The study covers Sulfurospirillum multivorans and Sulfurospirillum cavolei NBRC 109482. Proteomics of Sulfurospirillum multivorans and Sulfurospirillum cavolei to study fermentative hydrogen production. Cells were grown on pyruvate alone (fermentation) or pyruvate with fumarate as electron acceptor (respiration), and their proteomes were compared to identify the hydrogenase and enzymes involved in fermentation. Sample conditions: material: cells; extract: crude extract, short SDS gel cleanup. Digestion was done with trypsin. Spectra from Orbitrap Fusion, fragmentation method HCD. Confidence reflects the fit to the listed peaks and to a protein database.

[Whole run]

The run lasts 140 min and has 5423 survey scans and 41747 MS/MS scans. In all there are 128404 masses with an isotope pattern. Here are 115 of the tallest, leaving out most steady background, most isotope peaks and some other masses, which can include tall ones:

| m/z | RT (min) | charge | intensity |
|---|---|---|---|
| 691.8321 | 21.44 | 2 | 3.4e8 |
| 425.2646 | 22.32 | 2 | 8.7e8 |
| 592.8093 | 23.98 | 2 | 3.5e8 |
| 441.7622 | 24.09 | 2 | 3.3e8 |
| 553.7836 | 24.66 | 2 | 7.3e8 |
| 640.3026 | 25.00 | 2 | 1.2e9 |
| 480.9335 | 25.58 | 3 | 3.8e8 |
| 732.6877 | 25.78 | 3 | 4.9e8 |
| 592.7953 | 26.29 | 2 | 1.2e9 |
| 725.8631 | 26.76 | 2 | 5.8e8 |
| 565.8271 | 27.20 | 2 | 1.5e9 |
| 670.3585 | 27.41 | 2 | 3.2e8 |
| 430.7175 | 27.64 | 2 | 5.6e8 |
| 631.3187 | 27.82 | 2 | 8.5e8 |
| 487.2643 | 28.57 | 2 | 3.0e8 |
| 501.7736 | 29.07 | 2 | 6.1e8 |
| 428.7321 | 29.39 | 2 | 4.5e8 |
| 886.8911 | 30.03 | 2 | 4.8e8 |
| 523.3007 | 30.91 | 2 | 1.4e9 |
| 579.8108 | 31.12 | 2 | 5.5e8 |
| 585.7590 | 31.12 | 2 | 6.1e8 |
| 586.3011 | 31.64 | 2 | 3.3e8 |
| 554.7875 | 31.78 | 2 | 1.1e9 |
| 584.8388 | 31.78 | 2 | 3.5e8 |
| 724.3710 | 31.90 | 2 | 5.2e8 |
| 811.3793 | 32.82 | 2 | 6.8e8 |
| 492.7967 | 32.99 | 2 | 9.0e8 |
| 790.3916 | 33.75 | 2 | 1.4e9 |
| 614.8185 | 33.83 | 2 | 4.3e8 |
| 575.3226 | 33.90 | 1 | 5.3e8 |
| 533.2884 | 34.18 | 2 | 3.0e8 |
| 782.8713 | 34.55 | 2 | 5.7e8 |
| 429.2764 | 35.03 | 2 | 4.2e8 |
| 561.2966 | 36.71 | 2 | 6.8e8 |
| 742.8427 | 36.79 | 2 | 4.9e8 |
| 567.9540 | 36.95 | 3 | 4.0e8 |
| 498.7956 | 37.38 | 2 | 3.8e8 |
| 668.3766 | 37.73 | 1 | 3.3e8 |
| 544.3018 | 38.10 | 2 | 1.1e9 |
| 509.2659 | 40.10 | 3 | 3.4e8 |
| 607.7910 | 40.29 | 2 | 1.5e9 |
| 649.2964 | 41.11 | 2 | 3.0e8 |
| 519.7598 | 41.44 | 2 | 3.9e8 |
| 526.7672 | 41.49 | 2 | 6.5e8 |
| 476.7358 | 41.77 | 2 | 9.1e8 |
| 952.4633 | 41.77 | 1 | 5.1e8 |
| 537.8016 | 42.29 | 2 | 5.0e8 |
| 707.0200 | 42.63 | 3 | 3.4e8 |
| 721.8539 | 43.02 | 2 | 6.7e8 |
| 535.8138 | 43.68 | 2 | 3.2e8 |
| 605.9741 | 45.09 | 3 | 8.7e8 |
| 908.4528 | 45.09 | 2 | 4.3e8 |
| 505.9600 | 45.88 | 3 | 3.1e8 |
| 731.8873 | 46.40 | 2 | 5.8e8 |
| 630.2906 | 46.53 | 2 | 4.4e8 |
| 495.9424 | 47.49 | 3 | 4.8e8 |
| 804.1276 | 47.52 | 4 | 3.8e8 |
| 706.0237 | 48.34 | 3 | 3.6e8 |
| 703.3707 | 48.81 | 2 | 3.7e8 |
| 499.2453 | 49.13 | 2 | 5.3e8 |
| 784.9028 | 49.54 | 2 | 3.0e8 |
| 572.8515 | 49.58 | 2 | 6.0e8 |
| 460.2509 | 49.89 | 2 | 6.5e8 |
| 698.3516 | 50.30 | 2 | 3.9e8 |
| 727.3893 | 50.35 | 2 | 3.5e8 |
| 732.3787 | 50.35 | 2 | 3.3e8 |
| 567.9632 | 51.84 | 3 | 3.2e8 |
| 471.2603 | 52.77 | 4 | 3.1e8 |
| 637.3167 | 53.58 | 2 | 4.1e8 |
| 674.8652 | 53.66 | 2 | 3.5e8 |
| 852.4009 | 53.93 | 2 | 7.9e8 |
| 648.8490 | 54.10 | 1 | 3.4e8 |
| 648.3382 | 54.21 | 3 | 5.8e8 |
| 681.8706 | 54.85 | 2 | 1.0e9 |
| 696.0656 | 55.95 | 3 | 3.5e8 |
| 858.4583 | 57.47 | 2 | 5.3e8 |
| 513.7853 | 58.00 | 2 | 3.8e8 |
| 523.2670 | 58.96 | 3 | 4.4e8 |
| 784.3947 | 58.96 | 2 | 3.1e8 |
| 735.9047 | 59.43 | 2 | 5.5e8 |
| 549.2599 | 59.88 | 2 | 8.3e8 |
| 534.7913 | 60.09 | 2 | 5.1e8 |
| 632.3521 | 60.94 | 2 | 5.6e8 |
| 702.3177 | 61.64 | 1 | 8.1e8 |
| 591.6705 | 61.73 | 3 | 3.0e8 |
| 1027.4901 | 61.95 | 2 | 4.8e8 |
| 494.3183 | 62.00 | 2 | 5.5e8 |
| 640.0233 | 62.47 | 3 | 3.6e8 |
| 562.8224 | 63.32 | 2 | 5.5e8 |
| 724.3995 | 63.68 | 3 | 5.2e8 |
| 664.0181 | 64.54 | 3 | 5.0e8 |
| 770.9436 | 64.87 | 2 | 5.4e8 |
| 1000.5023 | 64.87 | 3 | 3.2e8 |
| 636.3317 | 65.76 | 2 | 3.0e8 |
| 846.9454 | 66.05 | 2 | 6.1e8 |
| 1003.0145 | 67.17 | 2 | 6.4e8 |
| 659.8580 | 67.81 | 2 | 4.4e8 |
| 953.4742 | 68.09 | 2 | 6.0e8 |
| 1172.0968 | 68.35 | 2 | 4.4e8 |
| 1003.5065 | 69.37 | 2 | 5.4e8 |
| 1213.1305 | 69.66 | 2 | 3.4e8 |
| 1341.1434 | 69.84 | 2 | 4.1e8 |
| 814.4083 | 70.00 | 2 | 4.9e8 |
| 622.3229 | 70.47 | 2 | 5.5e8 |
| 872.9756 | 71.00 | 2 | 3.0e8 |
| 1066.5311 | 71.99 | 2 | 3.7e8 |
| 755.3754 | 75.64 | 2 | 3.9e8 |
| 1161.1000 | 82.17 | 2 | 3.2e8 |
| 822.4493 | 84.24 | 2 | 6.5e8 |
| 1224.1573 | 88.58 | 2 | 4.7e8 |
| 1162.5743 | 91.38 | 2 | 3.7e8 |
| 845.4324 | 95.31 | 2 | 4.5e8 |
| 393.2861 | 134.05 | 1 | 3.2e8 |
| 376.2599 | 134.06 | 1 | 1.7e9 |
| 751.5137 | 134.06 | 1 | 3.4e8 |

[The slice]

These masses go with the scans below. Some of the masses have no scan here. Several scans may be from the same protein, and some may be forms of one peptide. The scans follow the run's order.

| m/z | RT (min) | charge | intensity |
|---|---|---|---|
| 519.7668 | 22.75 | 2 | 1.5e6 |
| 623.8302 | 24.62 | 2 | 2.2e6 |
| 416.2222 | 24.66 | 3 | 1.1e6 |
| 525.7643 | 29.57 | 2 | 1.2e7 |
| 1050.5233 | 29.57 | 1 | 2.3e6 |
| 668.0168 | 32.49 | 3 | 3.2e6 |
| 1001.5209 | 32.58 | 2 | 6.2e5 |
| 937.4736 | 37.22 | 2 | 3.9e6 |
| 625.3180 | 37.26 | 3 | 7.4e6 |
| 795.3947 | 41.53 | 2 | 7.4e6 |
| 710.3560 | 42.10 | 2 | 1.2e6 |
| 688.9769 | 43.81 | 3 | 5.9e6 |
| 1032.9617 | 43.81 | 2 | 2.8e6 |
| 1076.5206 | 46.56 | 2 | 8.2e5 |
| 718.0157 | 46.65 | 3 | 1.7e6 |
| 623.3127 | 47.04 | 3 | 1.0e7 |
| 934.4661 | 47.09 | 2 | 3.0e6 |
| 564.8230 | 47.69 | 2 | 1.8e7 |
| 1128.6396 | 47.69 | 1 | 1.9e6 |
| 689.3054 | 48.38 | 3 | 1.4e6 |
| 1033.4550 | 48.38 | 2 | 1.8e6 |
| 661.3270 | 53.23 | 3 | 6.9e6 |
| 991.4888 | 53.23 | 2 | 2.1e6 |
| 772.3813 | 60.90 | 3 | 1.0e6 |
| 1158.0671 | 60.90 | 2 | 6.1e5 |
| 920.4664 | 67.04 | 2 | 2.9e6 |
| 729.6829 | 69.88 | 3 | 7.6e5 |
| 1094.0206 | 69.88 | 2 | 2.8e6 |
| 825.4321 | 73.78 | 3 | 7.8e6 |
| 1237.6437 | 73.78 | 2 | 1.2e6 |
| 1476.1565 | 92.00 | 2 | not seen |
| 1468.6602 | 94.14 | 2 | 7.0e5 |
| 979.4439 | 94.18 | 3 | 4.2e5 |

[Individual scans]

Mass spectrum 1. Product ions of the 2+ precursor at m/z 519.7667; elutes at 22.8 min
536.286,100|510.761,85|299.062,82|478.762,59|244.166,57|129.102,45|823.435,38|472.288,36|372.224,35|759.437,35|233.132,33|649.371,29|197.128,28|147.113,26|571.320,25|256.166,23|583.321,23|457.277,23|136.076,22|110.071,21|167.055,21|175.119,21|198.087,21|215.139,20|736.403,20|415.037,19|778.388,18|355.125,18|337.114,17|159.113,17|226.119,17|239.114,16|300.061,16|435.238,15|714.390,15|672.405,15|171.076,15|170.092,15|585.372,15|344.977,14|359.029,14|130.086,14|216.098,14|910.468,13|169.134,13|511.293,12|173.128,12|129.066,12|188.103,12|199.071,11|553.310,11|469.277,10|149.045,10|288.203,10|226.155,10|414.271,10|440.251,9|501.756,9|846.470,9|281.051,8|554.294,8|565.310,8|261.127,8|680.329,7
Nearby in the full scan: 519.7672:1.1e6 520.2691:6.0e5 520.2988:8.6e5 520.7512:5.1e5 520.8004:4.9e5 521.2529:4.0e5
Fragment ions:
175.119 y1 +R
288.203 y2 +I
435.238 y3 +M[Oxidation]
536.286 y4 +T
649.371 y5 +I
736.403 y6 +S
823.435 y7 +S
910.468 y8 +S
216.098 b2 +QS
472.288 y4-CH4SO
585.372 y5-CH4SO
672.405 y6-CH4SO
759.437 y7-CH4SO
846.470 y8-CH4SO
198.087 b2-H2O
199.071 b2-NH3
188.103 a2
510.761 p-H2O 2+
Suggested sequence: QSSSITM[Oxidation]IR
Assignment confidence: 99%
Lower-ranked matches: none found

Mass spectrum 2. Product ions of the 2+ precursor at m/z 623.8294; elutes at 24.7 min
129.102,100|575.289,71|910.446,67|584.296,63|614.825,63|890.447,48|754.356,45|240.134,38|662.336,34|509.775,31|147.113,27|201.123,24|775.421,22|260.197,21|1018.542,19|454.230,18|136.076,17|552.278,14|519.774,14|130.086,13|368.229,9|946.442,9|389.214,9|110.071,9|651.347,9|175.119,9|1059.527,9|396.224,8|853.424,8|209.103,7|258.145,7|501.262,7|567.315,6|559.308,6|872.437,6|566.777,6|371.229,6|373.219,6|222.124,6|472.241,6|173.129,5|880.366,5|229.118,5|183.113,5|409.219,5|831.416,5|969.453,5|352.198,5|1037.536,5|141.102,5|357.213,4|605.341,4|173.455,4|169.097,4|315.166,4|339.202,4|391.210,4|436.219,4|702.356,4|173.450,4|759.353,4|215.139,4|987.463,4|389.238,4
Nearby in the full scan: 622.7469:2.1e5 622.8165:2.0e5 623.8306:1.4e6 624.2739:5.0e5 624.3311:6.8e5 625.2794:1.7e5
Fragment ions:
147.113 y1 +K
260.197 y2 +L
389.238 y3 +E
662.336 y6 +SGE
775.421 y7 +I
890.447 y8 +D
1018.542 y9 +K
509.775 y9 2+
559.308 y10 2+ +V
229.118 b2 +EV
357.213 b3 +K
472.241 b4 +D
987.463 b9
129.102 y1-H2O
130.086 y1-NH3
371.229 y3-H2O
872.437 y8-H2O
339.202 b3-H2O
454.230 b4-H2O
567.315 b5-H2O
969.453 b9-H2O
201.123 a2
614.825 p-H2O 2+
240.134 internal ISG-H2O
258.145 internal ISG
Suggested sequence: EVKDISGEELK
Assignment confidence: 99%
Lower-ranked matches: none found

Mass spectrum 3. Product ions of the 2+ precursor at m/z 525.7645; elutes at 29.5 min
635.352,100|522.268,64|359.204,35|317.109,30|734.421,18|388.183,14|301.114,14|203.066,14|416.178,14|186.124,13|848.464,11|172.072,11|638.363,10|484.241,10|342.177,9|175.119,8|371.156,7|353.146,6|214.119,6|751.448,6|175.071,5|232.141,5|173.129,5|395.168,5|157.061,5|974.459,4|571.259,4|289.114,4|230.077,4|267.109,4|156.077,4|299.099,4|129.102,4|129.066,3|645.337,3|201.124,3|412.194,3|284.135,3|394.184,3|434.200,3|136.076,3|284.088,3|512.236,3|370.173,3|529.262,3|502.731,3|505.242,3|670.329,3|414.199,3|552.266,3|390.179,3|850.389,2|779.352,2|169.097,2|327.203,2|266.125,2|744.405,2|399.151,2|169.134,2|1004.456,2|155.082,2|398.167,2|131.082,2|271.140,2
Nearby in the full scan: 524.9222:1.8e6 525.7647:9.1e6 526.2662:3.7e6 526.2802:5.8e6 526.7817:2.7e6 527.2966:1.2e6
Fragment ions:
175.119 y1 +R
359.204 y3 +PS
522.268 y4 +Y
635.352 y5 +L
734.421 y6 +V
848.464 y7 +N
203.066 b2 +SD
317.109 b3 +N
416.178 b4 +V
529.262 b5 +L
342.177 y3-NH3
505.242 y4-NH3
299.099 b3-H2O
398.167 b4-H2O
399.151 b4-NH3
512.236 b5-NH3
175.071 a2
289.114 a3
388.183 a4
186.124 internal NV-CO
214.119 internal NV
230.077 internal DN
327.203 internal NVL
136.076 immonium Y
Suggested sequence: SDNVLYPSR
Assignment confidence: 99%
Lower-ranked matches: none found
Probable second peptide in the scan: NGEIIIQQH, charge 2, m/z 526.28; its peaks: y1 156.077, b2 172.072, y2 284.135, b3 301.114, y3 412.194, b4 414.199, y5 638.363, y6 751.448

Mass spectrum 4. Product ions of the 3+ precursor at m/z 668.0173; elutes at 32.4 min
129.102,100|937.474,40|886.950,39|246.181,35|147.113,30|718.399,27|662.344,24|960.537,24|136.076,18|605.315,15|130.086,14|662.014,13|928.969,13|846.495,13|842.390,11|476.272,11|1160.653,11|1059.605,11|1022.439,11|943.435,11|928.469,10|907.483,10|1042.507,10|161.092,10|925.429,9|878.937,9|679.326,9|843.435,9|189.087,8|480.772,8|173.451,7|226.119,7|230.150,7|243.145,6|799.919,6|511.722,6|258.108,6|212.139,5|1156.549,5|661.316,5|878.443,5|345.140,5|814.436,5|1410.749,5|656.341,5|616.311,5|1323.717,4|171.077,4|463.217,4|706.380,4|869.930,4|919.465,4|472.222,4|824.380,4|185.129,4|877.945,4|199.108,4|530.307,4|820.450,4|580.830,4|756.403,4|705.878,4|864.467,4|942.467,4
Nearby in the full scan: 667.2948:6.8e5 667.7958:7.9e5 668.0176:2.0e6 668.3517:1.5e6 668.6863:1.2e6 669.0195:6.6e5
Fragment ions:
147.113 y1 +K
246.181 y2 +V
476.272 y4 +TE
605.315 y5 +E
718.399 y6 +L
846.495 y7 +K
960.537 y8 +N
480.772 y8 2+
1059.605 y9 +V
530.307 y9 2+
1160.653 y10 +T
580.830 y10 2+
1323.717 y11 +Y
1410.749 y12 +S
705.878 y12 2+
756.403 y13 2+ +T
799.919 y14 2+ +S
843.435 y15 2+ +S
886.950 y16 2+ +S
937.474 y17 2+ +T
230.150 b2 +KT
679.326 b7
842.390 b8 +Y
943.435 b9 +T
472.222 b9 2+
1042.507 b10 +V
1156.549 b11 +N
878.937 b16 2+
928.469 b17 2+ +V
129.102 y1-H2O
130.086 y1-NH3
877.945 y16-H2O 2+
878.443 y16-NH3 2+
928.969 y17-NH3 2+
212.139 b2-H2O
661.316 b7-H2O
824.380 b8-H2O
925.429 b9-H2O
463.217 b9-H2O 2+
869.930 b16-H2O 2+
919.465 b17-H2O 2+
662.014 p-H2O 3+
662.344 p-NH3 3+
161.092 internal TS-CO
171.077 internal TS-H2O
189.087 internal TS
243.145 internal NK
136.076 immonium Y
706.380 y12 2+ M+1
Suggested sequence: KTSSSTSYTVNKLETEVK
Assignment confidence: 99%
Lower-ranked matches: none found

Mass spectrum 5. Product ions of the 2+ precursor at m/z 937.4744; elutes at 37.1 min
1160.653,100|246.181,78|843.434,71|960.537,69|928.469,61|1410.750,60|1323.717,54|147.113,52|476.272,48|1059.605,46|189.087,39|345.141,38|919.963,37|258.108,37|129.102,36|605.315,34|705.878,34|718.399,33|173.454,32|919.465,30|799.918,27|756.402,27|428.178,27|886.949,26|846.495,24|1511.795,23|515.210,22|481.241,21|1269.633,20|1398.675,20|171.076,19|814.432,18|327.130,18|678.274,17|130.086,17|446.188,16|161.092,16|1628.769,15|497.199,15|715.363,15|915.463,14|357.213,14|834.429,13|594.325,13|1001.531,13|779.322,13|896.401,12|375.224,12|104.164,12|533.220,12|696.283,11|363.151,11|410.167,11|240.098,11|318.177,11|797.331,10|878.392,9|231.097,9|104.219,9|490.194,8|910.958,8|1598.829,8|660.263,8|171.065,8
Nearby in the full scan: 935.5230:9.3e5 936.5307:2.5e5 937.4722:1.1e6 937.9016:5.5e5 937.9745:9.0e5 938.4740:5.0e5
Relative to scan 4, this peptide measures about 128.10 Da lighter. Recurring here: that scan's y10, y11, y12, y12 2+, y13 2+, y14 2+, y15 2+ and y16 2+.
Fragment ions:
147.113 y1 +K
246.181 y2 +V
375.224 y3 +E
476.272 y4 +T
605.315 y5 +E
718.399 y6 +L
846.495 y7 +K
960.537 y8 +N
1059.605 y9 +V
1160.653 y10 +T
1323.717 y11 +Y
1410.750 y12 +S
705.878 y12 2+
1511.795 y13 +T
756.402 y13 2+
1598.829 y14 +S
799.918 y14 2+
843.434 y15 2+ +S
886.949 y16 2+ +S
189.087 b2 +TS
363.151 b4 +SS
1269.633 b12
1398.675 b13 +E
1628.769 b15 +TE
129.102 y1-H2O
130.086 y1-NH3
357.213 y3-H2O
834.429 y15-H2O 2+
171.076 b2-H2O
258.108 b3-H2O
345.141 b4-H2O
446.188 b5-H2O
533.220 b6-H2O
696.283 b7-H2O
797.331 b8-H2O
896.401 b9-H2O
161.092 a2
928.469 p-H2O 2+
231.097 internal ET
Suggested sequence: TSSSTSYTVNKLETEVK
Assignment confidence: 99%
Lower-ranked matches: none found

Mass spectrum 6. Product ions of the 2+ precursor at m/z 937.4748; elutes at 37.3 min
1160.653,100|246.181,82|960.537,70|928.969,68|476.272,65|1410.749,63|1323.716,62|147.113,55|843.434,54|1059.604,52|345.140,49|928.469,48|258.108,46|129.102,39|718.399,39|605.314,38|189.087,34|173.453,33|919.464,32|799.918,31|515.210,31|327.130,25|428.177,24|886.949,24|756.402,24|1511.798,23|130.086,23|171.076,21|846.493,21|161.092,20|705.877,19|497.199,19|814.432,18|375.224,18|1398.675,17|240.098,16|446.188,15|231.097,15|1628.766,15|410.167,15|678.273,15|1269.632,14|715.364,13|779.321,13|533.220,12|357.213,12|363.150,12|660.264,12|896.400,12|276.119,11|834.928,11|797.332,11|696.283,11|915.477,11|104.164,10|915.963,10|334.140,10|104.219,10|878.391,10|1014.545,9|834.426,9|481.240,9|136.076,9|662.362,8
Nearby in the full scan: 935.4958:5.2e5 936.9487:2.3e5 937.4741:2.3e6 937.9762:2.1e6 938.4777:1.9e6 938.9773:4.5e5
The same precursor as scan 5 and at about the same time. Recurring here: scan 5's y11, y12, y12 2+, y13, y13 2+, y14 2+, y15 2+ and y16 2+.
Fragment ions:
147.113 y1 +K
246.181 y2 +V
375.224 y3 +E
476.272 y4 +T
605.314 y5 +E
718.399 y6 +L
846.493 y7 +K
960.537 y8 +N
1059.604 y9 +V
1160.653 y10 +T
1323.716 y11 +Y
662.362 y11 2+
1410.749 y12 +S
705.877 y12 2+
1511.798 y13 +T
756.402 y13 2+
799.918 y14 2+ +S
843.434 y15 2+ +S
886.949 y16 2+ +S
189.087 b2 +TS
276.119 b3 +S
363.150 b4 +S
1269.632 b12
1398.675 b13 +E
1628.766 b15 +TE
129.102 y1-H2O
130.086 y1-NH3
357.213 y3-H2O
834.426 y15-H2O 2+
834.928 y15-NH3 2+
171.076 b2-H2O
258.108 b3-H2O
345.140 b4-H2O
446.188 b5-H2O
533.220 b6-H2O
696.283 b7-H2O
797.332 b8-H2O
896.400 b9-H2O
161.092 a2
928.469 p-H2O 2+
928.969 p-NH3 2+
231.097 internal ET
136.076 immonium Y
Suggested sequence: TSSSTSYTVNKLETEVK
Assignment confidence: 99%
Lower-ranked matches: none found

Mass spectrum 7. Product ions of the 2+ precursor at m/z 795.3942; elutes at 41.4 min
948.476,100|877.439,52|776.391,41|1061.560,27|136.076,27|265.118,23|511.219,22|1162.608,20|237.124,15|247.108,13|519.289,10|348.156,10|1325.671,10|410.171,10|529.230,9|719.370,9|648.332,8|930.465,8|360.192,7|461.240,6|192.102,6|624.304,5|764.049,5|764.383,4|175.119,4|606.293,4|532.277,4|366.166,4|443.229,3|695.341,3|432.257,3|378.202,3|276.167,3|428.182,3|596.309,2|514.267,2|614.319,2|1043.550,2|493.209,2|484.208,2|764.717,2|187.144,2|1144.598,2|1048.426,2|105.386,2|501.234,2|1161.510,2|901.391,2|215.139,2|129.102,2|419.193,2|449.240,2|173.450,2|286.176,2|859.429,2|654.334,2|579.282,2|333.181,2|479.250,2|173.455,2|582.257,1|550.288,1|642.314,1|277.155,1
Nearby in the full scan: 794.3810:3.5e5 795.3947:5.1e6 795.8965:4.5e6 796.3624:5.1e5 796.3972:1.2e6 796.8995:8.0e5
Fragment ions:
175.119 y1 +R
276.167 y2 +T
432.257 y4 +GV
519.289 y5 +S
648.332 y6 +E
719.370 y7 +A
360.192 y7 2+
776.391 y8 +G
877.439 y9 +T
948.476 y10 +A
1061.560 y11 +I
1162.608 y12 +T
1325.671 y13 +Y
265.118 b2 +YT
428.182 b3 +Y
529.230 b4 +T
642.314 b5 +I
859.429 y9-H2O
930.465 y10-H2O
1043.550 y11-H2O
1144.598 y12-H2O
654.334 y13-H2O 2+
247.108 b2-H2O
410.171 b3-H2O
511.219 b4-H2O
624.304 b5-H2O
695.341 b6-H2O
237.124 a2
501.234 a4
614.319 a5
187.144 internal TI-CO
215.139 internal TI
286.176 internal TIA
348.156 internal TYT-H2O
366.166 internal TYT
378.202 internal YTI
449.240 internal YTIA
479.250 internal TYTI
136.076 immonium Y
Suggested sequence: YTYTIATGAESGVTR
Assignment confidence: 99%
Lower-ranked matches: none found

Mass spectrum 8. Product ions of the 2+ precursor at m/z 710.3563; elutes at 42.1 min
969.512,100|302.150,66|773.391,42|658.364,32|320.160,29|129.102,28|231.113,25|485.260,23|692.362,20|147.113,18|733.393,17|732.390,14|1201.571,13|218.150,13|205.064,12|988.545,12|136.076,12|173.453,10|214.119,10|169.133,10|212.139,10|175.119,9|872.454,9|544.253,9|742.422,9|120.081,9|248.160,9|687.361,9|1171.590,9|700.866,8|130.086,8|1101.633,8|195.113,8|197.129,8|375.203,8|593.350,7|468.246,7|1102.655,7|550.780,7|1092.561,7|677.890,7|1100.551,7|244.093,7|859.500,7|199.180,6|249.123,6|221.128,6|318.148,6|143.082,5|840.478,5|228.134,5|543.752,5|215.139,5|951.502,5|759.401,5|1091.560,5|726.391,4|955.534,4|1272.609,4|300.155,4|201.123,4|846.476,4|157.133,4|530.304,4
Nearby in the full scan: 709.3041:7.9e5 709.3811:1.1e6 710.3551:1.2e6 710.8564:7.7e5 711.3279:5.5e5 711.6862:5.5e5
Fragment ions:
147.113 y1 +K
218.150 y2 +A
1201.571 b10
1272.609 b11 +A
129.102 y1-H2O
130.086 y1-NH3
201.123 y2-NH3
Suggested sequence: RDN[Deamidated]INILMDDAK via the M+1 peak
Assignment confidence: 25%
Lower-ranked matches: RDNIN[Deamidated]ILMDDAK via the M+1 peak 25%; something else 50%

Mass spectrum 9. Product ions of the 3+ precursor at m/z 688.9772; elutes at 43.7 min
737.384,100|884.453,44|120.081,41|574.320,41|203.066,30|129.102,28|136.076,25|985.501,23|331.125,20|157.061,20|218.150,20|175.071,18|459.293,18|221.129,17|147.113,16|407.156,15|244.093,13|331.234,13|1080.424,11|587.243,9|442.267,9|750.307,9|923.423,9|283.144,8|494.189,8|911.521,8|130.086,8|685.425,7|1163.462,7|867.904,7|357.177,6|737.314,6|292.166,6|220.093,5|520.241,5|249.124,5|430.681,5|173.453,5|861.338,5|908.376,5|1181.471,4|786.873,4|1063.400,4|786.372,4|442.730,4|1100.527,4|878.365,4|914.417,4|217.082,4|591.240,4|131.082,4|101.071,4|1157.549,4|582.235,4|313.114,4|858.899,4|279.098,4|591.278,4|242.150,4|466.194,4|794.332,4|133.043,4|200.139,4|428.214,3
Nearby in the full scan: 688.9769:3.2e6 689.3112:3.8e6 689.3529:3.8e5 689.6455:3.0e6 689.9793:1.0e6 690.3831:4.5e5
Fragment ions:
147.113 y1 +K
218.150 y2 +A
331.234 y3 +L
459.293 y4 +Q
574.320 y5 +D
737.384 y6 +Y
884.453 y7 +F
442.730 y7 2+
985.501 y8 +T
1100.527 y9 +D
1157.549 y10 +G
786.372 y14 2+
867.904 y15 2+ +Y
203.066 b2 +SD
331.125 b3 +Q
494.189 b4 +Y
737.314 b6 +KD
794.332 b7 +G
908.376 b8 +N
1080.424 b10 +GD
1181.471 b11 +T
591.240 b11 2+
129.102 y1-H2O
130.086 y1-NH3
200.139 y2-H2O
442.267 y4-NH3
858.899 y15-H2O 2+
923.423 y16-NH3 2+
313.114 b3-H2O
1063.400 b10-NH3
1163.462 b11-H2O
582.235 b11-H2O 2+
175.071 a2
466.194 a4
217.082 internal DT
221.129 internal TF-CO
242.150 internal QL
244.093 internal DQ
249.124 internal TF
279.098 internal YD
292.166 internal YK
357.177 internal DQL
407.156 internal DQY
428.214 internal DQLA
520.241 internal YDQL
101.071 immonium Q
120.081 immonium F
136.076 immonium Y
786.873 y14 2+ M+1
Suggested sequence: SDQYKDGNGDTFYDQLAK
Assignment confidence: 99%
Lower-ranked matches: none found

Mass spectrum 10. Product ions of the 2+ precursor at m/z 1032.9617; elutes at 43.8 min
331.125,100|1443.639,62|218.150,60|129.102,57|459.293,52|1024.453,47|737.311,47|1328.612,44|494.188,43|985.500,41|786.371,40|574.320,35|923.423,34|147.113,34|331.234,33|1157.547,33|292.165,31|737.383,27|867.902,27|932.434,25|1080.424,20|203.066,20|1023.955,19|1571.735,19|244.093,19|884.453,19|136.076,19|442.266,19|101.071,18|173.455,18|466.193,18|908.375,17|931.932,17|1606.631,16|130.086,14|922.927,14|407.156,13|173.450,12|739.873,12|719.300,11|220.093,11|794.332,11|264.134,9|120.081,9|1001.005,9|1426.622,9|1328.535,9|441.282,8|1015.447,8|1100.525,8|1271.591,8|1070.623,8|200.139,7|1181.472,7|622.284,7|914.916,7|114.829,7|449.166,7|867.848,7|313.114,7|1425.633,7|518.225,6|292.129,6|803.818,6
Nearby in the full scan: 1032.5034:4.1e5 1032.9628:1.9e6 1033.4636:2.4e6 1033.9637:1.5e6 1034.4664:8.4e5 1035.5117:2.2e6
The same neutral mass as scan 9, in a different charge state and at about the same time. Recurring here: scan 9's y5, y6, y7, y8, y9, y10, y14 2+ and y15 2+.
Fragment ions:
147.113 y1 +K
218.150 y2 +A
331.234 y3 +L
459.293 y4 +Q
574.320 y5 +D
737.383 y6 +Y
884.453 y7 +F
985.500 y8 +T
1100.525 y9 +D
1157.547 y10 +G
1271.591 y11 +N
1328.612 y12 +G
1443.639 y13 +D
1571.735 y14 +K
786.371 y14 2+
867.902 y15 2+ +Y
931.932 y16 2+ +Q
203.066 b2 +SD
331.125 b3 +Q
494.188 b4 +Y
622.284 b5 +K
737.311 b6 +D
794.332 b7 +G
908.375 b8 +N
1080.424 b10 +GD
1181.472 b11 +T
1328.535 b12 +F
1606.631 b14 +YD
803.818 b14 2+
867.848 b15 2+ +Q
129.102 y1-H2O
130.086 y1-NH3
200.139 y2-H2O
441.282 y4-H2O
442.266 y4-NH3
1425.633 y13-H2O
1426.622 y13-NH3
922.927 y16-H2O 2+
923.423 y16-NH3 2+
313.114 b3-H2O
719.300 b6-H2O
466.193 a4
1023.955 p-H2O 2+
1024.453 p-NH3 2+
244.093 internal DQ
264.134 internal QY-CO
292.129 internal QY
292.165 internal YK
407.156 internal DQY
101.071 immonium Q
120.081 immonium F
136.076 immonium Y
932.434 y16 2+ M+1
Suggested sequence: SDQYKDGNGDTFYDQLAK
Assignment confidence: 99%
Lower-ranked matches: none found

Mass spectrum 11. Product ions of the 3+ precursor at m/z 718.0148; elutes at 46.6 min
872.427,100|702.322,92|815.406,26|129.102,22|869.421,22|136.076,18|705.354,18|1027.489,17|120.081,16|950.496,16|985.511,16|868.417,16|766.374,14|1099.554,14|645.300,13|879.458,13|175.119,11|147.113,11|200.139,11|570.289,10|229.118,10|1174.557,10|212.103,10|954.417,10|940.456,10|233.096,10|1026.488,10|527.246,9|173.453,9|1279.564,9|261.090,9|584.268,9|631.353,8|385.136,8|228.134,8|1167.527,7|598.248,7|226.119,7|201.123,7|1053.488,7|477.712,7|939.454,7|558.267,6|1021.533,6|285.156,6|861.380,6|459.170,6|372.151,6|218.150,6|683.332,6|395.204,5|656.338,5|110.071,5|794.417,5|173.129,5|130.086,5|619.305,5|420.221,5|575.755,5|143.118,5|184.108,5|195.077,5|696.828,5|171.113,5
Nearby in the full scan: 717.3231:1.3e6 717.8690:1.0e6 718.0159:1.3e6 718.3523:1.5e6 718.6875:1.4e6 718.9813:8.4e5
Fragment ions:
175.119 y1 +R
395.204 y3 +GY
558.267 y4 +Y
645.300 y5 +S
702.322 y6 +G
815.406 y7 +I
872.427 y8 +G
985.511 y9 +L
1099.554 y10 +N
212.103 b2 +NP
570.289 b5 +TKE
954.417 b9
477.712 b9 2+
1053.488 b10 +V
527.246 b10 2+
1167.527 b11 +N
584.268 b11 2+
195.077 b2-NH3
575.755 b11-NH3 2+
184.108 a2
285.156 a3
143.118 internal LG-CO
171.113 internal LG
200.139 internal NL-CO
228.134 internal NL
385.136 internal PN[Deamidated]GD
598.248 internal PN[Deamidated]GDVN
136.076 immonium Y
Suggested sequence: NPTKEPN[Deamidated]GDVNLGIGSYGYR
Assignment confidence: 90%
Lower-ranked matches: none found

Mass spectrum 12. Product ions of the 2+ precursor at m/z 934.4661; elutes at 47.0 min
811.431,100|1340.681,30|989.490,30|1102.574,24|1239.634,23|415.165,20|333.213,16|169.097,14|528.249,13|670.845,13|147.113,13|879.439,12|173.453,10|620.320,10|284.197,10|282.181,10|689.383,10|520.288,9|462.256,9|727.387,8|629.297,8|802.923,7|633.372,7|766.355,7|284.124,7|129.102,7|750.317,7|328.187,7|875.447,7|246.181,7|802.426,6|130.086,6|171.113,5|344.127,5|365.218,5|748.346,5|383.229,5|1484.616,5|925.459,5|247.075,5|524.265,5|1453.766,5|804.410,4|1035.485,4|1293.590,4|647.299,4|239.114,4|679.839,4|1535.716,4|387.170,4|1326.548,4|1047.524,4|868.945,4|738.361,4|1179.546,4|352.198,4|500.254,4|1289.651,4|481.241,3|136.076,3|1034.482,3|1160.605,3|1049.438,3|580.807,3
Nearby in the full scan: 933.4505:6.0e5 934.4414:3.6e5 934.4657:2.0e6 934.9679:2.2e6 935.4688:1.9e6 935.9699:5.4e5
Fragment ions:
147.113 y1 +K
246.181 y2 +V
333.213 y3 +S
462.256 y4 +E
689.383 y6 +NI
804.410 y7 +D
875.447 y8 +A
989.490 y9 +N
1102.574 y10 +I
1239.634 y11 +H
620.320 y11 2+
1340.681 y12 +T
670.845 y12 2+
1453.766 y13 +I
727.387 y13 2+
811.431 y15 2+ +PA
868.945 y16 2+ +D
247.075 b2 +MD
344.127 b3 +P
415.165 b4 +A
528.249 b5 +I
629.297 b6 +T
766.355 b7 +H
879.439 b8 +I
1179.546 b11 +NAD
1293.590 b12 +N
647.299 b12 2+
1535.716 b14 +IE
129.102 y1-H2O
130.086 y1-NH3
802.426 y15-H2O 2+
802.923 y15-NH3 2+
748.346 b7-H2O
387.170 a4
500.254 a5
738.361 a7
925.459 p-H2O 2+
169.097 internal PA
239.114 internal TH
282.181 internal PAI
284.124 internal DPA
352.198 internal ITH
383.229 internal PAIT
520.288 internal PAITH
633.372 internal PAITHI
Suggested sequence: MDPAITHINADNIESVK
Assignment confidence: 99%
Lower-ranked matches: none found
Probable second peptide in the scan: AVIVGTGGYANNPEMMDK, charge 2, m/z 933.94; its peaks: b2 171.113, b3 284.197, y6 750.317, y9 1049.438, y12 1326.548, y14 1484.616

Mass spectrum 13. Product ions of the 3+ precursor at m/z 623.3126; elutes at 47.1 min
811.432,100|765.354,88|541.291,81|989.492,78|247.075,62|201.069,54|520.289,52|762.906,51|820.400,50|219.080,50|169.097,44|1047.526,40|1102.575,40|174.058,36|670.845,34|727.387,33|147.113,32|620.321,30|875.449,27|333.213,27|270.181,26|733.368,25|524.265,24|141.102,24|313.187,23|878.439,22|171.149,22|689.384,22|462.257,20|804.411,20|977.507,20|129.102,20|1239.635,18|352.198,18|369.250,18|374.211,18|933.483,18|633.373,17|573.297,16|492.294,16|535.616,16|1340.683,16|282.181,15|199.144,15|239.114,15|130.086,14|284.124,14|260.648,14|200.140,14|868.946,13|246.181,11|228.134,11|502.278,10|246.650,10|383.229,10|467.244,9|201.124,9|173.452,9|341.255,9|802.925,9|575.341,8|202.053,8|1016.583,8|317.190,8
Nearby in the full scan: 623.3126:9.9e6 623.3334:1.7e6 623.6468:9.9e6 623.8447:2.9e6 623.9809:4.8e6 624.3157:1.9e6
The same neutral mass as scan 12, in a different charge state and at about the same time. The peaks in common include scan 12's y10, y11, y11 2+, y12, y12 2+, y13 2+, y15 2+ and y16 2+.
Fragment ions:
147.113 y1 +K
246.181 y2 +V
333.213 y3 +S
462.257 y4 +E
575.341 y5 +I
689.384 y6 +N
804.411 y7 +D
875.449 y8 +A
989.492 y9 +N
1102.575 y10 +I
1239.635 y11 +H
620.321 y11 2+
1340.683 y12 +T
670.845 y12 2+
727.387 y13 2+ +I
762.906 y14 2+ +A
811.432 y15 2+ +P
541.291 y15 3+
868.946 y16 2+ +D
247.075 b2 +MD
129.102 y1-H2O
130.086 y1-NH3
802.925 y15-NH3 2+
219.080 a2
141.102 internal PA-CO
169.097 internal PA
200.140 internal IN-CO
228.134 internal IN
239.114 internal TH
282.181 internal PAI
284.124 internal DPA
352.198 internal ITH
383.229 internal PAIT
520.289 internal PAITH
633.373 internal PAITHI
Suggested sequence: MDPAITHINADNIESVK
Assignment confidence: 99%
Lower-ranked matches: none found
Probable second peptide in the scan: VVNLSGAGMLER, charge 2, m/z 623.33; its peaks: b2 199.144, b3 313.187, y7 733.368, y8 820.400, y9 933.483, y10 1047.526

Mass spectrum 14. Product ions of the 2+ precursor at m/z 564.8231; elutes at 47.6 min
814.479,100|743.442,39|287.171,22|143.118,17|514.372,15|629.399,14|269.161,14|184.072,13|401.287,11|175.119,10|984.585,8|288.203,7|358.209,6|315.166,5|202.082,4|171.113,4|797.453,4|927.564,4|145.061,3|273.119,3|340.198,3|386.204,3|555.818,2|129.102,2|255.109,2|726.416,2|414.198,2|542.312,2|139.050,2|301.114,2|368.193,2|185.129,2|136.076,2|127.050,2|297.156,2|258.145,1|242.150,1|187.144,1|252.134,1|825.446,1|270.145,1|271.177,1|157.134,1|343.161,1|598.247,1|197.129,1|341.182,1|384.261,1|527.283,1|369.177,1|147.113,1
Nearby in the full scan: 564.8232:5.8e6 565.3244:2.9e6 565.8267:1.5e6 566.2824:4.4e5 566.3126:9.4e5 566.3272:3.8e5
Fragment ions:
175.119 y1 +R
288.203 y2 +L
401.287 y3 +I
514.372 y4 +I
629.399 y5 +D
743.442 y6 +N
814.479 y7 +A
927.564 y8 +I
984.585 y9 +G
145.061 b2 +GS
202.082 b3 +G
315.166 b4 +I
386.204 b5 +A
271.177 y2-NH3
384.261 y3-NH3
726.416 y6-NH3
797.453 y7-NH3
127.050 b2-H2O
184.072 b3-H2O
297.156 b4-H2O
368.193 b5-H2O
598.247 b7-NH3
287.171 a4
358.209 a5
555.818 p-H2O 2+
143.118 internal GI-CO
157.134 internal IA-CO
171.113 internal GI
185.129 internal IA
242.150 internal GIA
258.145 internal SGI
301.114 internal AND
343.161 internal NDI
414.198 internal IAND
Suggested sequence: GSGIANDIILR
Assignment confidence: 99%
Lower-ranked matches: none found

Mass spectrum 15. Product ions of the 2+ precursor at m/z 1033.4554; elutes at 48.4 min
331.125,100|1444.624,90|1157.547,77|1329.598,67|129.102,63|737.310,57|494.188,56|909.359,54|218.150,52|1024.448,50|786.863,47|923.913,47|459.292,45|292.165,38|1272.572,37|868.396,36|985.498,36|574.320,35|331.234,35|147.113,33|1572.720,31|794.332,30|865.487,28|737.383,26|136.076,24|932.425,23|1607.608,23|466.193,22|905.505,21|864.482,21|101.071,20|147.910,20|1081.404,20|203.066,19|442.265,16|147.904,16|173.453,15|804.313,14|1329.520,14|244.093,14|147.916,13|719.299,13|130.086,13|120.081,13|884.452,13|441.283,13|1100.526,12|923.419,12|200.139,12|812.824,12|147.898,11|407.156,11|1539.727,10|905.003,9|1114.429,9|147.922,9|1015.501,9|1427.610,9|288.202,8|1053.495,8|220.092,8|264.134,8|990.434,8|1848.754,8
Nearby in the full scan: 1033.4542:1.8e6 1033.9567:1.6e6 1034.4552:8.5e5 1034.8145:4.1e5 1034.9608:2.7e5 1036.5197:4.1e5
Against scan 9, the neutral mass is about 0.99 Da heavier. Shared peaks include scan 9's y3, y4, y5, y6, y7, y8, y9 and y10. Shifted by that mass, divided by the ion's charge: that scan's b8 to 909.359, b10 to 1081.404, y14 2+ to 786.863, y15 2+ to 868.396.
Fragment ions:
147.113 y1 +K
218.150 y2 +A
331.234 y3 +L
459.292 y4 +Q
574.320 y5 +D
737.383 y6 +Y
884.452 y7 +F
985.498 y8 +T
1100.526 y9 +D
1157.547 y10 +G
1272.572 y11 +N[Deamidated]
1329.598 y12 +G
1444.624 y13 +D
1572.720 y14 +K
786.863 y14 2+
868.396 y15 2+ +Y
932.425 y16 2+ +Q
203.066 b2 +SD
331.125 b3 +Q
494.188 b4 +Y
737.310 b6 +KD
794.332 b7 +G
909.359 b8 +N[Deamidated]
1081.404 b10 +GD
1329.520 b12 +TF
1607.608 b14 +YD
804.313 b14 2+
1848.754 b16 +QL
129.102 y1-H2O
130.086 y1-NH3
200.139 y2-H2O
441.283 y4-H2O
442.265 y4-NH3
923.419 y16-H2O 2+
923.913 y16-NH3 2+
719.299 b6-H2O
466.193 a4
1024.448 p-H2O 2+
244.093 internal DQ
292.165 internal YK
407.156 internal DQY
101.071 immonium Q
120.081 immonium F
136.076 immonium Y
Suggested sequence: SDQYKDGN[Deamidated]GDTFYDQLAK
Assignment confidence: 99%
Lower-ranked matches: none found

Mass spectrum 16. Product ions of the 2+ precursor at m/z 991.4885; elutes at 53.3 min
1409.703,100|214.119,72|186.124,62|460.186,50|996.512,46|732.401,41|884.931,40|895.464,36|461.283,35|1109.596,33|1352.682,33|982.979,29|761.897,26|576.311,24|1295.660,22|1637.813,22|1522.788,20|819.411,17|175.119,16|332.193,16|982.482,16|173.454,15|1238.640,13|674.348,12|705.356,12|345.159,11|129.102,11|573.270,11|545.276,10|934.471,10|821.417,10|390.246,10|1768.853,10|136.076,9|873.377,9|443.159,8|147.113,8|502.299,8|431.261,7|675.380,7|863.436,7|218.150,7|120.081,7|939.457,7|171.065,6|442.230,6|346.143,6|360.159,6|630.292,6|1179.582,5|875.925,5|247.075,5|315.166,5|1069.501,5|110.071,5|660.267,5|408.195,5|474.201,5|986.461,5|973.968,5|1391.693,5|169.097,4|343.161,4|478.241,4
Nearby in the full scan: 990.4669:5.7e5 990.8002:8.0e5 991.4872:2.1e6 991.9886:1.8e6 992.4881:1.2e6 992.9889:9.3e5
Fragment ions:
175.119 y1 +R
390.246 y3 +SK
461.283 y4 +A
576.311 y5 +D
675.380 y6 +V
732.401 y7 +G
895.464 y8 +Y
996.512 y9 +T
1109.596 y10 +L
1238.640 y11 +E
1295.660 y12 +G
1352.682 y13 +G
1409.703 y14 +G
705.356 y14 2+
1522.788 y15 +L
761.897 y15 2+
1637.813 y16 +D
819.411 y16 2+
1768.853 y17 +M
884.931 y17 2+
934.471 y18 2+ +V
214.119 b2 +NV
345.159 b3 +M
460.186 b4 +D
573.270 b5 +L
630.292 b6 +G
873.377 b9 +GGE
986.461 b10 +L
1391.693 y14-H2O
875.925 y17-H2O 2+
443.159 b4-NH3
1069.501 b11-H2O
186.124 a2
545.276 a5
982.482 p-H2O 2+
982.979 p-NH3 2+
247.075 internal MD
343.161 internal DLGG
346.143 internal VMD
360.159 internal MDL
136.076 immonium Y
Suggested sequence: NVMDLGGGELTYGVDASKR
Assignment confidence: 99%
Lower-ranked matches: none found

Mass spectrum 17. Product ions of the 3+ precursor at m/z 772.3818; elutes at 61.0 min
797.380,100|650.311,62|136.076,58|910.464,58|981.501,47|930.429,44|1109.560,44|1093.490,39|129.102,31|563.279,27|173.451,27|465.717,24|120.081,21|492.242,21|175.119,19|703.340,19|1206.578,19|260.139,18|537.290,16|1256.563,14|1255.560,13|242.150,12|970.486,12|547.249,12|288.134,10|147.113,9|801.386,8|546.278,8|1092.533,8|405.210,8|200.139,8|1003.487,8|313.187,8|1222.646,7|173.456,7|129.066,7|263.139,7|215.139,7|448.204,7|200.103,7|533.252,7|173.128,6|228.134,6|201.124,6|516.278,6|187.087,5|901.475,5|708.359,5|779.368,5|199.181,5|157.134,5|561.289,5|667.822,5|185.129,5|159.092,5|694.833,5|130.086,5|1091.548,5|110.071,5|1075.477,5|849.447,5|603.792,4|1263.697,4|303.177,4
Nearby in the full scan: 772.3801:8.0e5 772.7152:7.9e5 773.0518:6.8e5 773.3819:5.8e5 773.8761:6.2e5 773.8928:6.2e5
Fragment ions:
175.119 y1 +R
405.210 y3 +TE
492.242 y4 +S
563.279 y5 +A
650.311 y6 +S
797.380 y7 +F
910.464 y8 +L
981.501 y9 +A
1109.560 y10 +Q
1222.646 y11 +I
200.139 b2 +KA
516.278 b6
801.386 b10
930.429 b11 +E
465.717 b11 2+
1093.490 b12 +Y
547.249 b12 2+
1206.578 b13 +I
603.792 b13 2+
667.822 b14 2+ +Q
703.340 b15 2+ +A
779.368 y7-H2O
1091.548 y10-H2O
1092.533 y10-NH3
546.278 y10-H2O 2+
1075.477 b12-H2O
694.833 b15-NH3 2+
129.066 internal AG
157.134 internal AL-CO
185.129 internal AL
200.103 internal QA
242.150 internal IQ
313.187 internal IQA
120.081 immonium F
136.076 immonium Y
Suggested sequence: KASASAGGGNEYIQALFSASTER
Assignment confidence: 99%
Lower-ranked matches: none found

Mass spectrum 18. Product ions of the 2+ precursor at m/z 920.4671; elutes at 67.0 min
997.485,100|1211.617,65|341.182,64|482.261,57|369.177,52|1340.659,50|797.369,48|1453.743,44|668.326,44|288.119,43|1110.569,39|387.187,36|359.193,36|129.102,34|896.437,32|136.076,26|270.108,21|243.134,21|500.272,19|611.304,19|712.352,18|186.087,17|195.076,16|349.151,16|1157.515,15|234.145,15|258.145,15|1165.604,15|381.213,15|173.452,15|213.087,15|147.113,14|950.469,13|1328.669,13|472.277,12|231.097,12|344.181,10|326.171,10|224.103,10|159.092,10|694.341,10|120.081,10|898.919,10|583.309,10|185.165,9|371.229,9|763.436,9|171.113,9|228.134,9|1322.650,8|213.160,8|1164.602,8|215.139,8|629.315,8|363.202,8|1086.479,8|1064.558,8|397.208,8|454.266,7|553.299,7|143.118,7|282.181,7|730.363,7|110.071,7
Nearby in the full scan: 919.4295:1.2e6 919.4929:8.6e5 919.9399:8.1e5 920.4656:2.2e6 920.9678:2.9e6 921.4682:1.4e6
Fragment ions:
147.113 y1 +K
234.145 y2 +S
381.213 y3 +F
482.261 y4 +T
611.304 y5 +E
668.326 y6 +G
797.369 y7 +E
896.437 y8 +V
997.485 y9 +T
1110.569 y10 +I
1211.617 y11 +T
1340.659 y12 +E
1453.743 y13 +L
231.097 b2 +ET
288.119 b3 +G
387.187 b4 +V
500.272 b5 +L
629.315 b6 +E
730.363 b7 +T
129.102 y1-H2O
363.202 y3-H2O
1322.650 y12-H2O
213.087 b2-H2O
270.108 b3-H2O
369.177 b4-H2O
712.352 b7-H2O
359.193 a4
472.277 a5
185.165 internal VL-CO
213.160 internal VL
215.139 internal TI
243.134 internal LE
258.145 internal TGV
326.171 internal LET-H2O
344.181 internal LET
371.229 internal TGVL
120.081 immonium F
Suggested sequence: ETGVLETITVEGETFSK
Assignment confidence: 99%
Lower-ranked matches: none found

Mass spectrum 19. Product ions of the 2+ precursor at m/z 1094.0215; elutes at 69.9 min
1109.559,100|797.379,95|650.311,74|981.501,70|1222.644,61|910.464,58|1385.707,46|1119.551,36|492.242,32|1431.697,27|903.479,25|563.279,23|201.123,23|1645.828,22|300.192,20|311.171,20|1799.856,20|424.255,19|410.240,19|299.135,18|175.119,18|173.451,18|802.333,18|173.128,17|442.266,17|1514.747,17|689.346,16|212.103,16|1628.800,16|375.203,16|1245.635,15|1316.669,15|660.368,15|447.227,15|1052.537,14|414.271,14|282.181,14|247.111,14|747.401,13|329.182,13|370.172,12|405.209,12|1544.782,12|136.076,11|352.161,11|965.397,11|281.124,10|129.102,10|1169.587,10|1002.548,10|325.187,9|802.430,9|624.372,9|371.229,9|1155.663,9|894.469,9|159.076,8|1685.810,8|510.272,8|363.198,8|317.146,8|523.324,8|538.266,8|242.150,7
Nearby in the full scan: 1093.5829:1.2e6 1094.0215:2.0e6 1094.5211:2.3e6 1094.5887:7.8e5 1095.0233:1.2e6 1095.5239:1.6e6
Against scan 17, this peptide measures about 128.10 Da lighter. The peaks in common include scan 17's y4, y5, y6, y7, y8, y9, y10 and y11. Moved by the same mass: scan 17's b11 to 802.333 (b10 here), b12 to 965.397 (b11 here).
Fragment ions:
175.119 y1 +R
405.209 y3 +TE
492.242 y4 +S
563.279 y5 +A
650.311 y6 +S
797.379 y7 +F
910.464 y8 +L
981.501 y9 +A
1109.559 y10 +Q
1222.644 y11 +I
1385.707 y12 +Y
1514.747 y13 +E
1628.800 y14 +N
1685.810 y15 +G
1799.856 y17 +GG
159.076 b2 +AS
317.146 b4 +AS
802.333 b10
965.397 b11 +Y
212.103 b3-H2O
299.135 b4-H2O
370.172 b5-H2O
242.150 internal IQ
136.076 immonium Y
Suggested sequence: ASASAGGGNEYIQALFSASTER
Assignment confidence: 99%
Lower-ranked matches: none found

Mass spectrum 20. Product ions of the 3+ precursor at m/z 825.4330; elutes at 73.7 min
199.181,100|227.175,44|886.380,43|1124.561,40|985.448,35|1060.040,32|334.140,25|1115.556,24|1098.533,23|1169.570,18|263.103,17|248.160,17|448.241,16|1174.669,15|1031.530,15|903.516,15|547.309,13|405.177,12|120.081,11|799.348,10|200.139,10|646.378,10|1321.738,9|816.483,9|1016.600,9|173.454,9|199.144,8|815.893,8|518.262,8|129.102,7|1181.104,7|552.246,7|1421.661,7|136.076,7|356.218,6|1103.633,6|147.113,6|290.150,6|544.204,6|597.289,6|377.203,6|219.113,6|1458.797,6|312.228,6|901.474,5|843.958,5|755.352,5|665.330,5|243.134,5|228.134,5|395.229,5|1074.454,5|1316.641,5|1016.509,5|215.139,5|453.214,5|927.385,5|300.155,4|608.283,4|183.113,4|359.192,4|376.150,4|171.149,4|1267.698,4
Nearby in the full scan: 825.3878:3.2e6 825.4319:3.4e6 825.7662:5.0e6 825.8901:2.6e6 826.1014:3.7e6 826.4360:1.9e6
Fragment ions:
147.113 y1 +K
248.160 y2 +T
377.203 y3 +E
448.241 y4 +A
547.309 y5 +V
646.378 y6 +V
816.483 y8 +GL
903.516 y9 +S
1016.600 y10 +L
1174.669 y12 +GT
1321.738 y13 +F
1458.797 y14 +H
843.958 y16 2+ +VE
901.474 y17 2+ +D
1031.530 y19 2+ +PY
1060.040 y20 2+ +G
1124.561 y21 2+ +E
1181.104 y22 2+ +I
227.175 b2 +II
356.218 b3 +E
129.102 y1-H2O
359.192 y3-H2O
1115.556 y21-H2O 2+
395.229 b4-H2O
199.181 a2
171.149 internal VV-CO
199.144 internal VV
215.139 internal TL
243.134 internal IE
300.155 internal IEG
312.228 internal LVV
376.150 internal PYD
120.081 immonium F
136.076 immonium Y
Suggested sequence: IIEGPYDVEHFGTLSGLVVAETK
Assignment confidence: 99%
Lower-ranked matches: none found

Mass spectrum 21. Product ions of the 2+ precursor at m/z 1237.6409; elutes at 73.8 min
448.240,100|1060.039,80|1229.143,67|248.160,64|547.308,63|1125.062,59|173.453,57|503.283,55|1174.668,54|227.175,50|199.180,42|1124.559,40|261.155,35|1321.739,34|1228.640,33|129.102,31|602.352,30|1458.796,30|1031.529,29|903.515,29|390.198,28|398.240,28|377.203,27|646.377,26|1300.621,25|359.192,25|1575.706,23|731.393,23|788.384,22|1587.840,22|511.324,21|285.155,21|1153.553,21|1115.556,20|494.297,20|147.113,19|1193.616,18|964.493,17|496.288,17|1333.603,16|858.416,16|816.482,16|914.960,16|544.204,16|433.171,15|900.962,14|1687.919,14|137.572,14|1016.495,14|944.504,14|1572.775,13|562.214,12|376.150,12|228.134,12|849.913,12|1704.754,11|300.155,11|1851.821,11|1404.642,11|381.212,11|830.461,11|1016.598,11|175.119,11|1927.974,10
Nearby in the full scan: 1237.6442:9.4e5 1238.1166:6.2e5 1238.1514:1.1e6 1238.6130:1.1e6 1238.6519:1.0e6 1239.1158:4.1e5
Same neutral mass as scan 20, at another charge and at about the same time. Recurring here: scan 20's y9, y10, y12, y13, y14, y19 2+, y20 2+ and y21 2+.
Fragment ions:
147.113 y1 +K
248.160 y2 +T
377.203 y3 +E
448.240 y4 +A
547.308 y5 +V
646.377 y6 +V
816.482 y8 +GL
903.515 y9 +S
1016.598 y10 +L
1174.668 y12 +GT
1321.739 y13 +F
1458.796 y14 +H
1587.840 y15 +E
1031.529 y19 2+
1060.039 y20 2+ +G
1124.559 y21 2+ +E
227.175 b2 +II
788.384 b7
1016.495 b9 +VE
1153.553 b10 +H
1300.621 b11 +F
858.416 b16 2+
914.960 b17 2+ +L
1927.974 b18 +V
964.493 b18 2+
129.102 y1-H2O
359.192 y3-H2O
1115.556 y21-H2O 2+
199.180 a2
1228.640 p-H2O 2+
300.155 internal IEG
376.150 internal PYD
433.171 internal GPYD
1125.062 y21 2+ M+1
1229.143 p-H2O 2+ M+1
Suggested sequence: IIEGPYDVEHFGTLSGLVVAETK
Assignment confidence: 99%
Lower-ranked matches: none found
Probable second peptide in the scan: LIINGLFEGNANC[Carbamidomethyl]DNVEVLEGGK, charge 2, m/z 1238.12; its peaks: y3 261.155, y4 390.198, y5 503.283, b5 511.324, y6 602.352, y7 731.393, y8 830.461, y9 944.504, y12 1333.603, y13 1404.642, y15 1575.706, y16 1704.754, y17 1851.821

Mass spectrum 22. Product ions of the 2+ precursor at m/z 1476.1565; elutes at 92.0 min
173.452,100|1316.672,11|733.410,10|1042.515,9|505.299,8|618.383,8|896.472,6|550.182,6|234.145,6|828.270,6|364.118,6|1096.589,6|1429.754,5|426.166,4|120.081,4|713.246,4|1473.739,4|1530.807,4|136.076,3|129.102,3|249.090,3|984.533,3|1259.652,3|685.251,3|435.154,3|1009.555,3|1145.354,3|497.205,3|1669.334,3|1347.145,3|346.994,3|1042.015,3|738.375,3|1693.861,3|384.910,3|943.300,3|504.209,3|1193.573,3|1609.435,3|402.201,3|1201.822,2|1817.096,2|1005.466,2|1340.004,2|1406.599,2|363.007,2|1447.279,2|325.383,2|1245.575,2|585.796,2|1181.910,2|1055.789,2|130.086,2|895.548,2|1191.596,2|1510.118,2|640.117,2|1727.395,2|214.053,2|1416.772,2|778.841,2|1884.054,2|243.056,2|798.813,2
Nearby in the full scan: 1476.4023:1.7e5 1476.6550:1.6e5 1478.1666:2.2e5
Fragment ions:
234.145 y2 +SK
505.299 y5 +GTL
618.383 y6 +L
733.410 y7 +D
896.472 y8 +Y
1009.555 y9 +L
1096.589 y10 +S
1259.652 y11 +Y
1316.672 y12 +G
1429.754 y13 +L
1530.807 y14 +T
1693.861 y15 +Y
249.090 b2 +TM[Oxidation]
364.118 b3 +D
435.154 b4 +A
550.182 b5 +D
713.246 b6 +Y
828.270 b7 +D
943.300 b8 +D
1145.354 b10 +SD
129.102 y1-H2O
130.086 y1-NH3
685.251 a6
136.076 immonium Y
Suggested sequence: TM[Oxidation]DADYDDSDIYTLGYSLYDLGTLSK
Assignment confidence: 99%
Lower-ranked matches: none found

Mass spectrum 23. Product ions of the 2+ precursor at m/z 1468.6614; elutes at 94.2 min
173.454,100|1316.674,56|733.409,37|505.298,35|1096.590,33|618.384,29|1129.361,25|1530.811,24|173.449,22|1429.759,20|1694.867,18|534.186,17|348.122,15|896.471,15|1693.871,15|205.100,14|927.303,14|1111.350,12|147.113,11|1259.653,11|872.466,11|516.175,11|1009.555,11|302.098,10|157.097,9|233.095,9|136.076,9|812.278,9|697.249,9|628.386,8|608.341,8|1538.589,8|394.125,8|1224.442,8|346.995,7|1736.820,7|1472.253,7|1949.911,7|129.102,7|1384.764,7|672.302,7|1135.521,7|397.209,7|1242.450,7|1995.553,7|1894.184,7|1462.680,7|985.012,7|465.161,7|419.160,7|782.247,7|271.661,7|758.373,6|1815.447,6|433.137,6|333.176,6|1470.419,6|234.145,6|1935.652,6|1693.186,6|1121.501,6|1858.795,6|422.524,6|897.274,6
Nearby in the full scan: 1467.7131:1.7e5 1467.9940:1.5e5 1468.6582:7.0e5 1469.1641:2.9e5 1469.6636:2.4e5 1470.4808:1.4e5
Fragment ions:
147.113 y1 +K
234.145 y2 +S
505.298 y5 +GTL
618.384 y6 +L
733.409 y7 +D
896.471 y8 +Y
1009.555 y9 +L
1096.590 y10 +S
1259.653 y11 +Y
1316.674 y12 +G
1429.759 y13 +L
1530.811 y14 +T
1693.871 y15 +Y
233.095 b2 +TM
348.122 b3 +D
419.160 b4 +A
534.186 b5 +D
697.249 b6 +Y
812.278 b7 +D
927.303 b8 +D
1129.361 b10 +SD
1242.450 b11 +I
129.102 y1-H2O
516.175 b5-H2O
1111.350 b10-H2O
1224.442 b11-H2O
205.100 a2
302.098 internal DAD
394.125 internal DYD
433.137 internal MDAD
465.161 internal DADY
136.076 immonium Y
1694.867 y15 M+1
Suggested sequence: TMDADYDDSDIYTLGYSLYDLGTLSK via the M+1 peak
Assignment confidence: 99%
Lower-ranked matches: none found

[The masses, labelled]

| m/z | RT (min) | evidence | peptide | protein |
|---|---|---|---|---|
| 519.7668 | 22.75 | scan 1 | QSSSITM[Oxidation]IR | TonB-dependent receptor (A0AA86APL6) |
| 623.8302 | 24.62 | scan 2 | EVKDISGEELK | TonB-dependent receptor (A0AA86APL6) |
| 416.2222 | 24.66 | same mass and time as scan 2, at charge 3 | EVKDISGEELK | TonB-dependent receptor (A0AA86APL6) |
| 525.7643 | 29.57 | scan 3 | SDNVLYPSR | TonB-dependent receptor (A0AA86APL6) |
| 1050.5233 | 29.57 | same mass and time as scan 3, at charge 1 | SDNVLYPSR | TonB-dependent receptor (A0AA86APL6) |
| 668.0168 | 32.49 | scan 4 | KTSSSTSYTVNKLETEVK | TonB-dependent receptor (A0AA86APL6) |
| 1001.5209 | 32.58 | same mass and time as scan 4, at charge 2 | KTSSSTSYTVNKLETEVK | TonB-dependent receptor (A0AA86APL6) |
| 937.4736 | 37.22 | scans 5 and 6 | TSSSTSYTVNKLETEVK | TonB-dependent receptor (A0AA86APL6) |
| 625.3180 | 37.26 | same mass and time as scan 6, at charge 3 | TSSSTSYTVNKLETEVK | TonB-dependent receptor (A0AA86APL6) |
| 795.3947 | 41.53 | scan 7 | YTYTIATGAESGVTR | TonB-dependent receptor (A0AA86APL6) |
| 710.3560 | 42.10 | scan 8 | RDN[Deamidated]INILMDDAK via the M+1 peak (only a guess) | TonB-dependent receptor (A0AA86APL6), if the peptide is right |
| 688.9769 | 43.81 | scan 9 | SDQYKDGNGDTFYDQLAK | TonB-dependent receptor (A0AA86APL6) |
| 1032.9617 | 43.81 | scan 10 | SDQYKDGNGDTFYDQLAK | TonB-dependent receptor (A0AA86APL6) |
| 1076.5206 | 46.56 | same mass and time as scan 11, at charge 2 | NPTKEPN[Deamidated]GDVNLGIGSYGYR | TonB-dependent receptor (A0AA86APL6) |
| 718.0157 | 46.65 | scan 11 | NPTKEPN[Deamidated]GDVNLGIGSYGYR | TonB-dependent receptor (A0AA86APL6) |
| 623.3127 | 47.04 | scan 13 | MDPAITHINADNIESVK | TonB-dependent receptor (A0AA86APL6) |
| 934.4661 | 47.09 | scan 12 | MDPAITHINADNIESVK | TonB-dependent receptor (A0AA86APL6) |
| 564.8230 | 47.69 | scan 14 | GSGIANDIILR | TonB-dependent receptor (A0AA86APL6) |
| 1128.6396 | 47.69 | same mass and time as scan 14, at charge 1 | GSGIANDIILR | TonB-dependent receptor (A0AA86APL6) |
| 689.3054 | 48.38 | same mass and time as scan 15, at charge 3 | SDQYKDGN[Deamidated]GDTFYDQLAK | TonB-dependent receptor (A0AA86APL6) |
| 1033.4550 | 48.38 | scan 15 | SDQYKDGN[Deamidated]GDTFYDQLAK | TonB-dependent receptor (A0AA86APL6) |
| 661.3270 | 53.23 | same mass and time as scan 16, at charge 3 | NVMDLGGGELTYGVDASKR | TonB-dependent receptor (A0AA86APL6) |
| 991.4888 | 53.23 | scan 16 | NVMDLGGGELTYGVDASKR | TonB-dependent receptor (A0AA86APL6) |
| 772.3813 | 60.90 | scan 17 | KASASAGGGNEYIQALFSASTER | TonB-dependent receptor (A0AA86APL6) |
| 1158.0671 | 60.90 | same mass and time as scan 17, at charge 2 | KASASAGGGNEYIQALFSASTER | TonB-dependent receptor (A0AA86APL6) |
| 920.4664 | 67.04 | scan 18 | ETGVLETITVEGETFSK | TonB-dependent receptor (A0AA86APL6) |
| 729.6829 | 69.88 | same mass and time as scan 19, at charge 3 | ASASAGGGNEYIQALFSASTER | TonB-dependent receptor (A0AA86APL6) |
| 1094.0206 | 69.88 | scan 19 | ASASAGGGNEYIQALFSASTER | TonB-dependent receptor (A0AA86APL6) |
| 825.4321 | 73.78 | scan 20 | IIEGPYDVEHFGTLSGLVVAETK | TonB-dependent receptor (A0AA86APL6) |
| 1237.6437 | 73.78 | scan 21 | IIEGPYDVEHFGTLSGLVVAETK | TonB-dependent receptor (A0AA86APL6) |
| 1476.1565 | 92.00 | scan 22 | TM[Oxidation]DADYDDSDIYTLGYSLYDLGTLSK | TonB-dependent receptor (A0AA86APL6) |
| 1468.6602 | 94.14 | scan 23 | TMDADYDDSDIYTLGYSLYDLGTLSK via the M+1 peak | TonB-dependent receptor (A0AA86APL6) |
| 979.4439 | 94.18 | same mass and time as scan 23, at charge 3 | TMDADYDDSDIYTLGYSLYDLGTLSK via the M+1 peak | TonB-dependent receptor (A0AA86APL6) |

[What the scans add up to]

- Scans 1, 2, 3, 4, 5, 6, 7, 9, 10, 11, 12, 13, 14, 15, 16, 17, 18, 19, 20, 21, 22 and 23: 16 peptides of TonB-dependent receptor (SMUL_2852, A0AA86APL6). These scans cover residues 18-45, 56-75, 99-199, 243-277, 298-315, 321-339 and 346-360 of its 661 residues. Scan 8 may belong here too.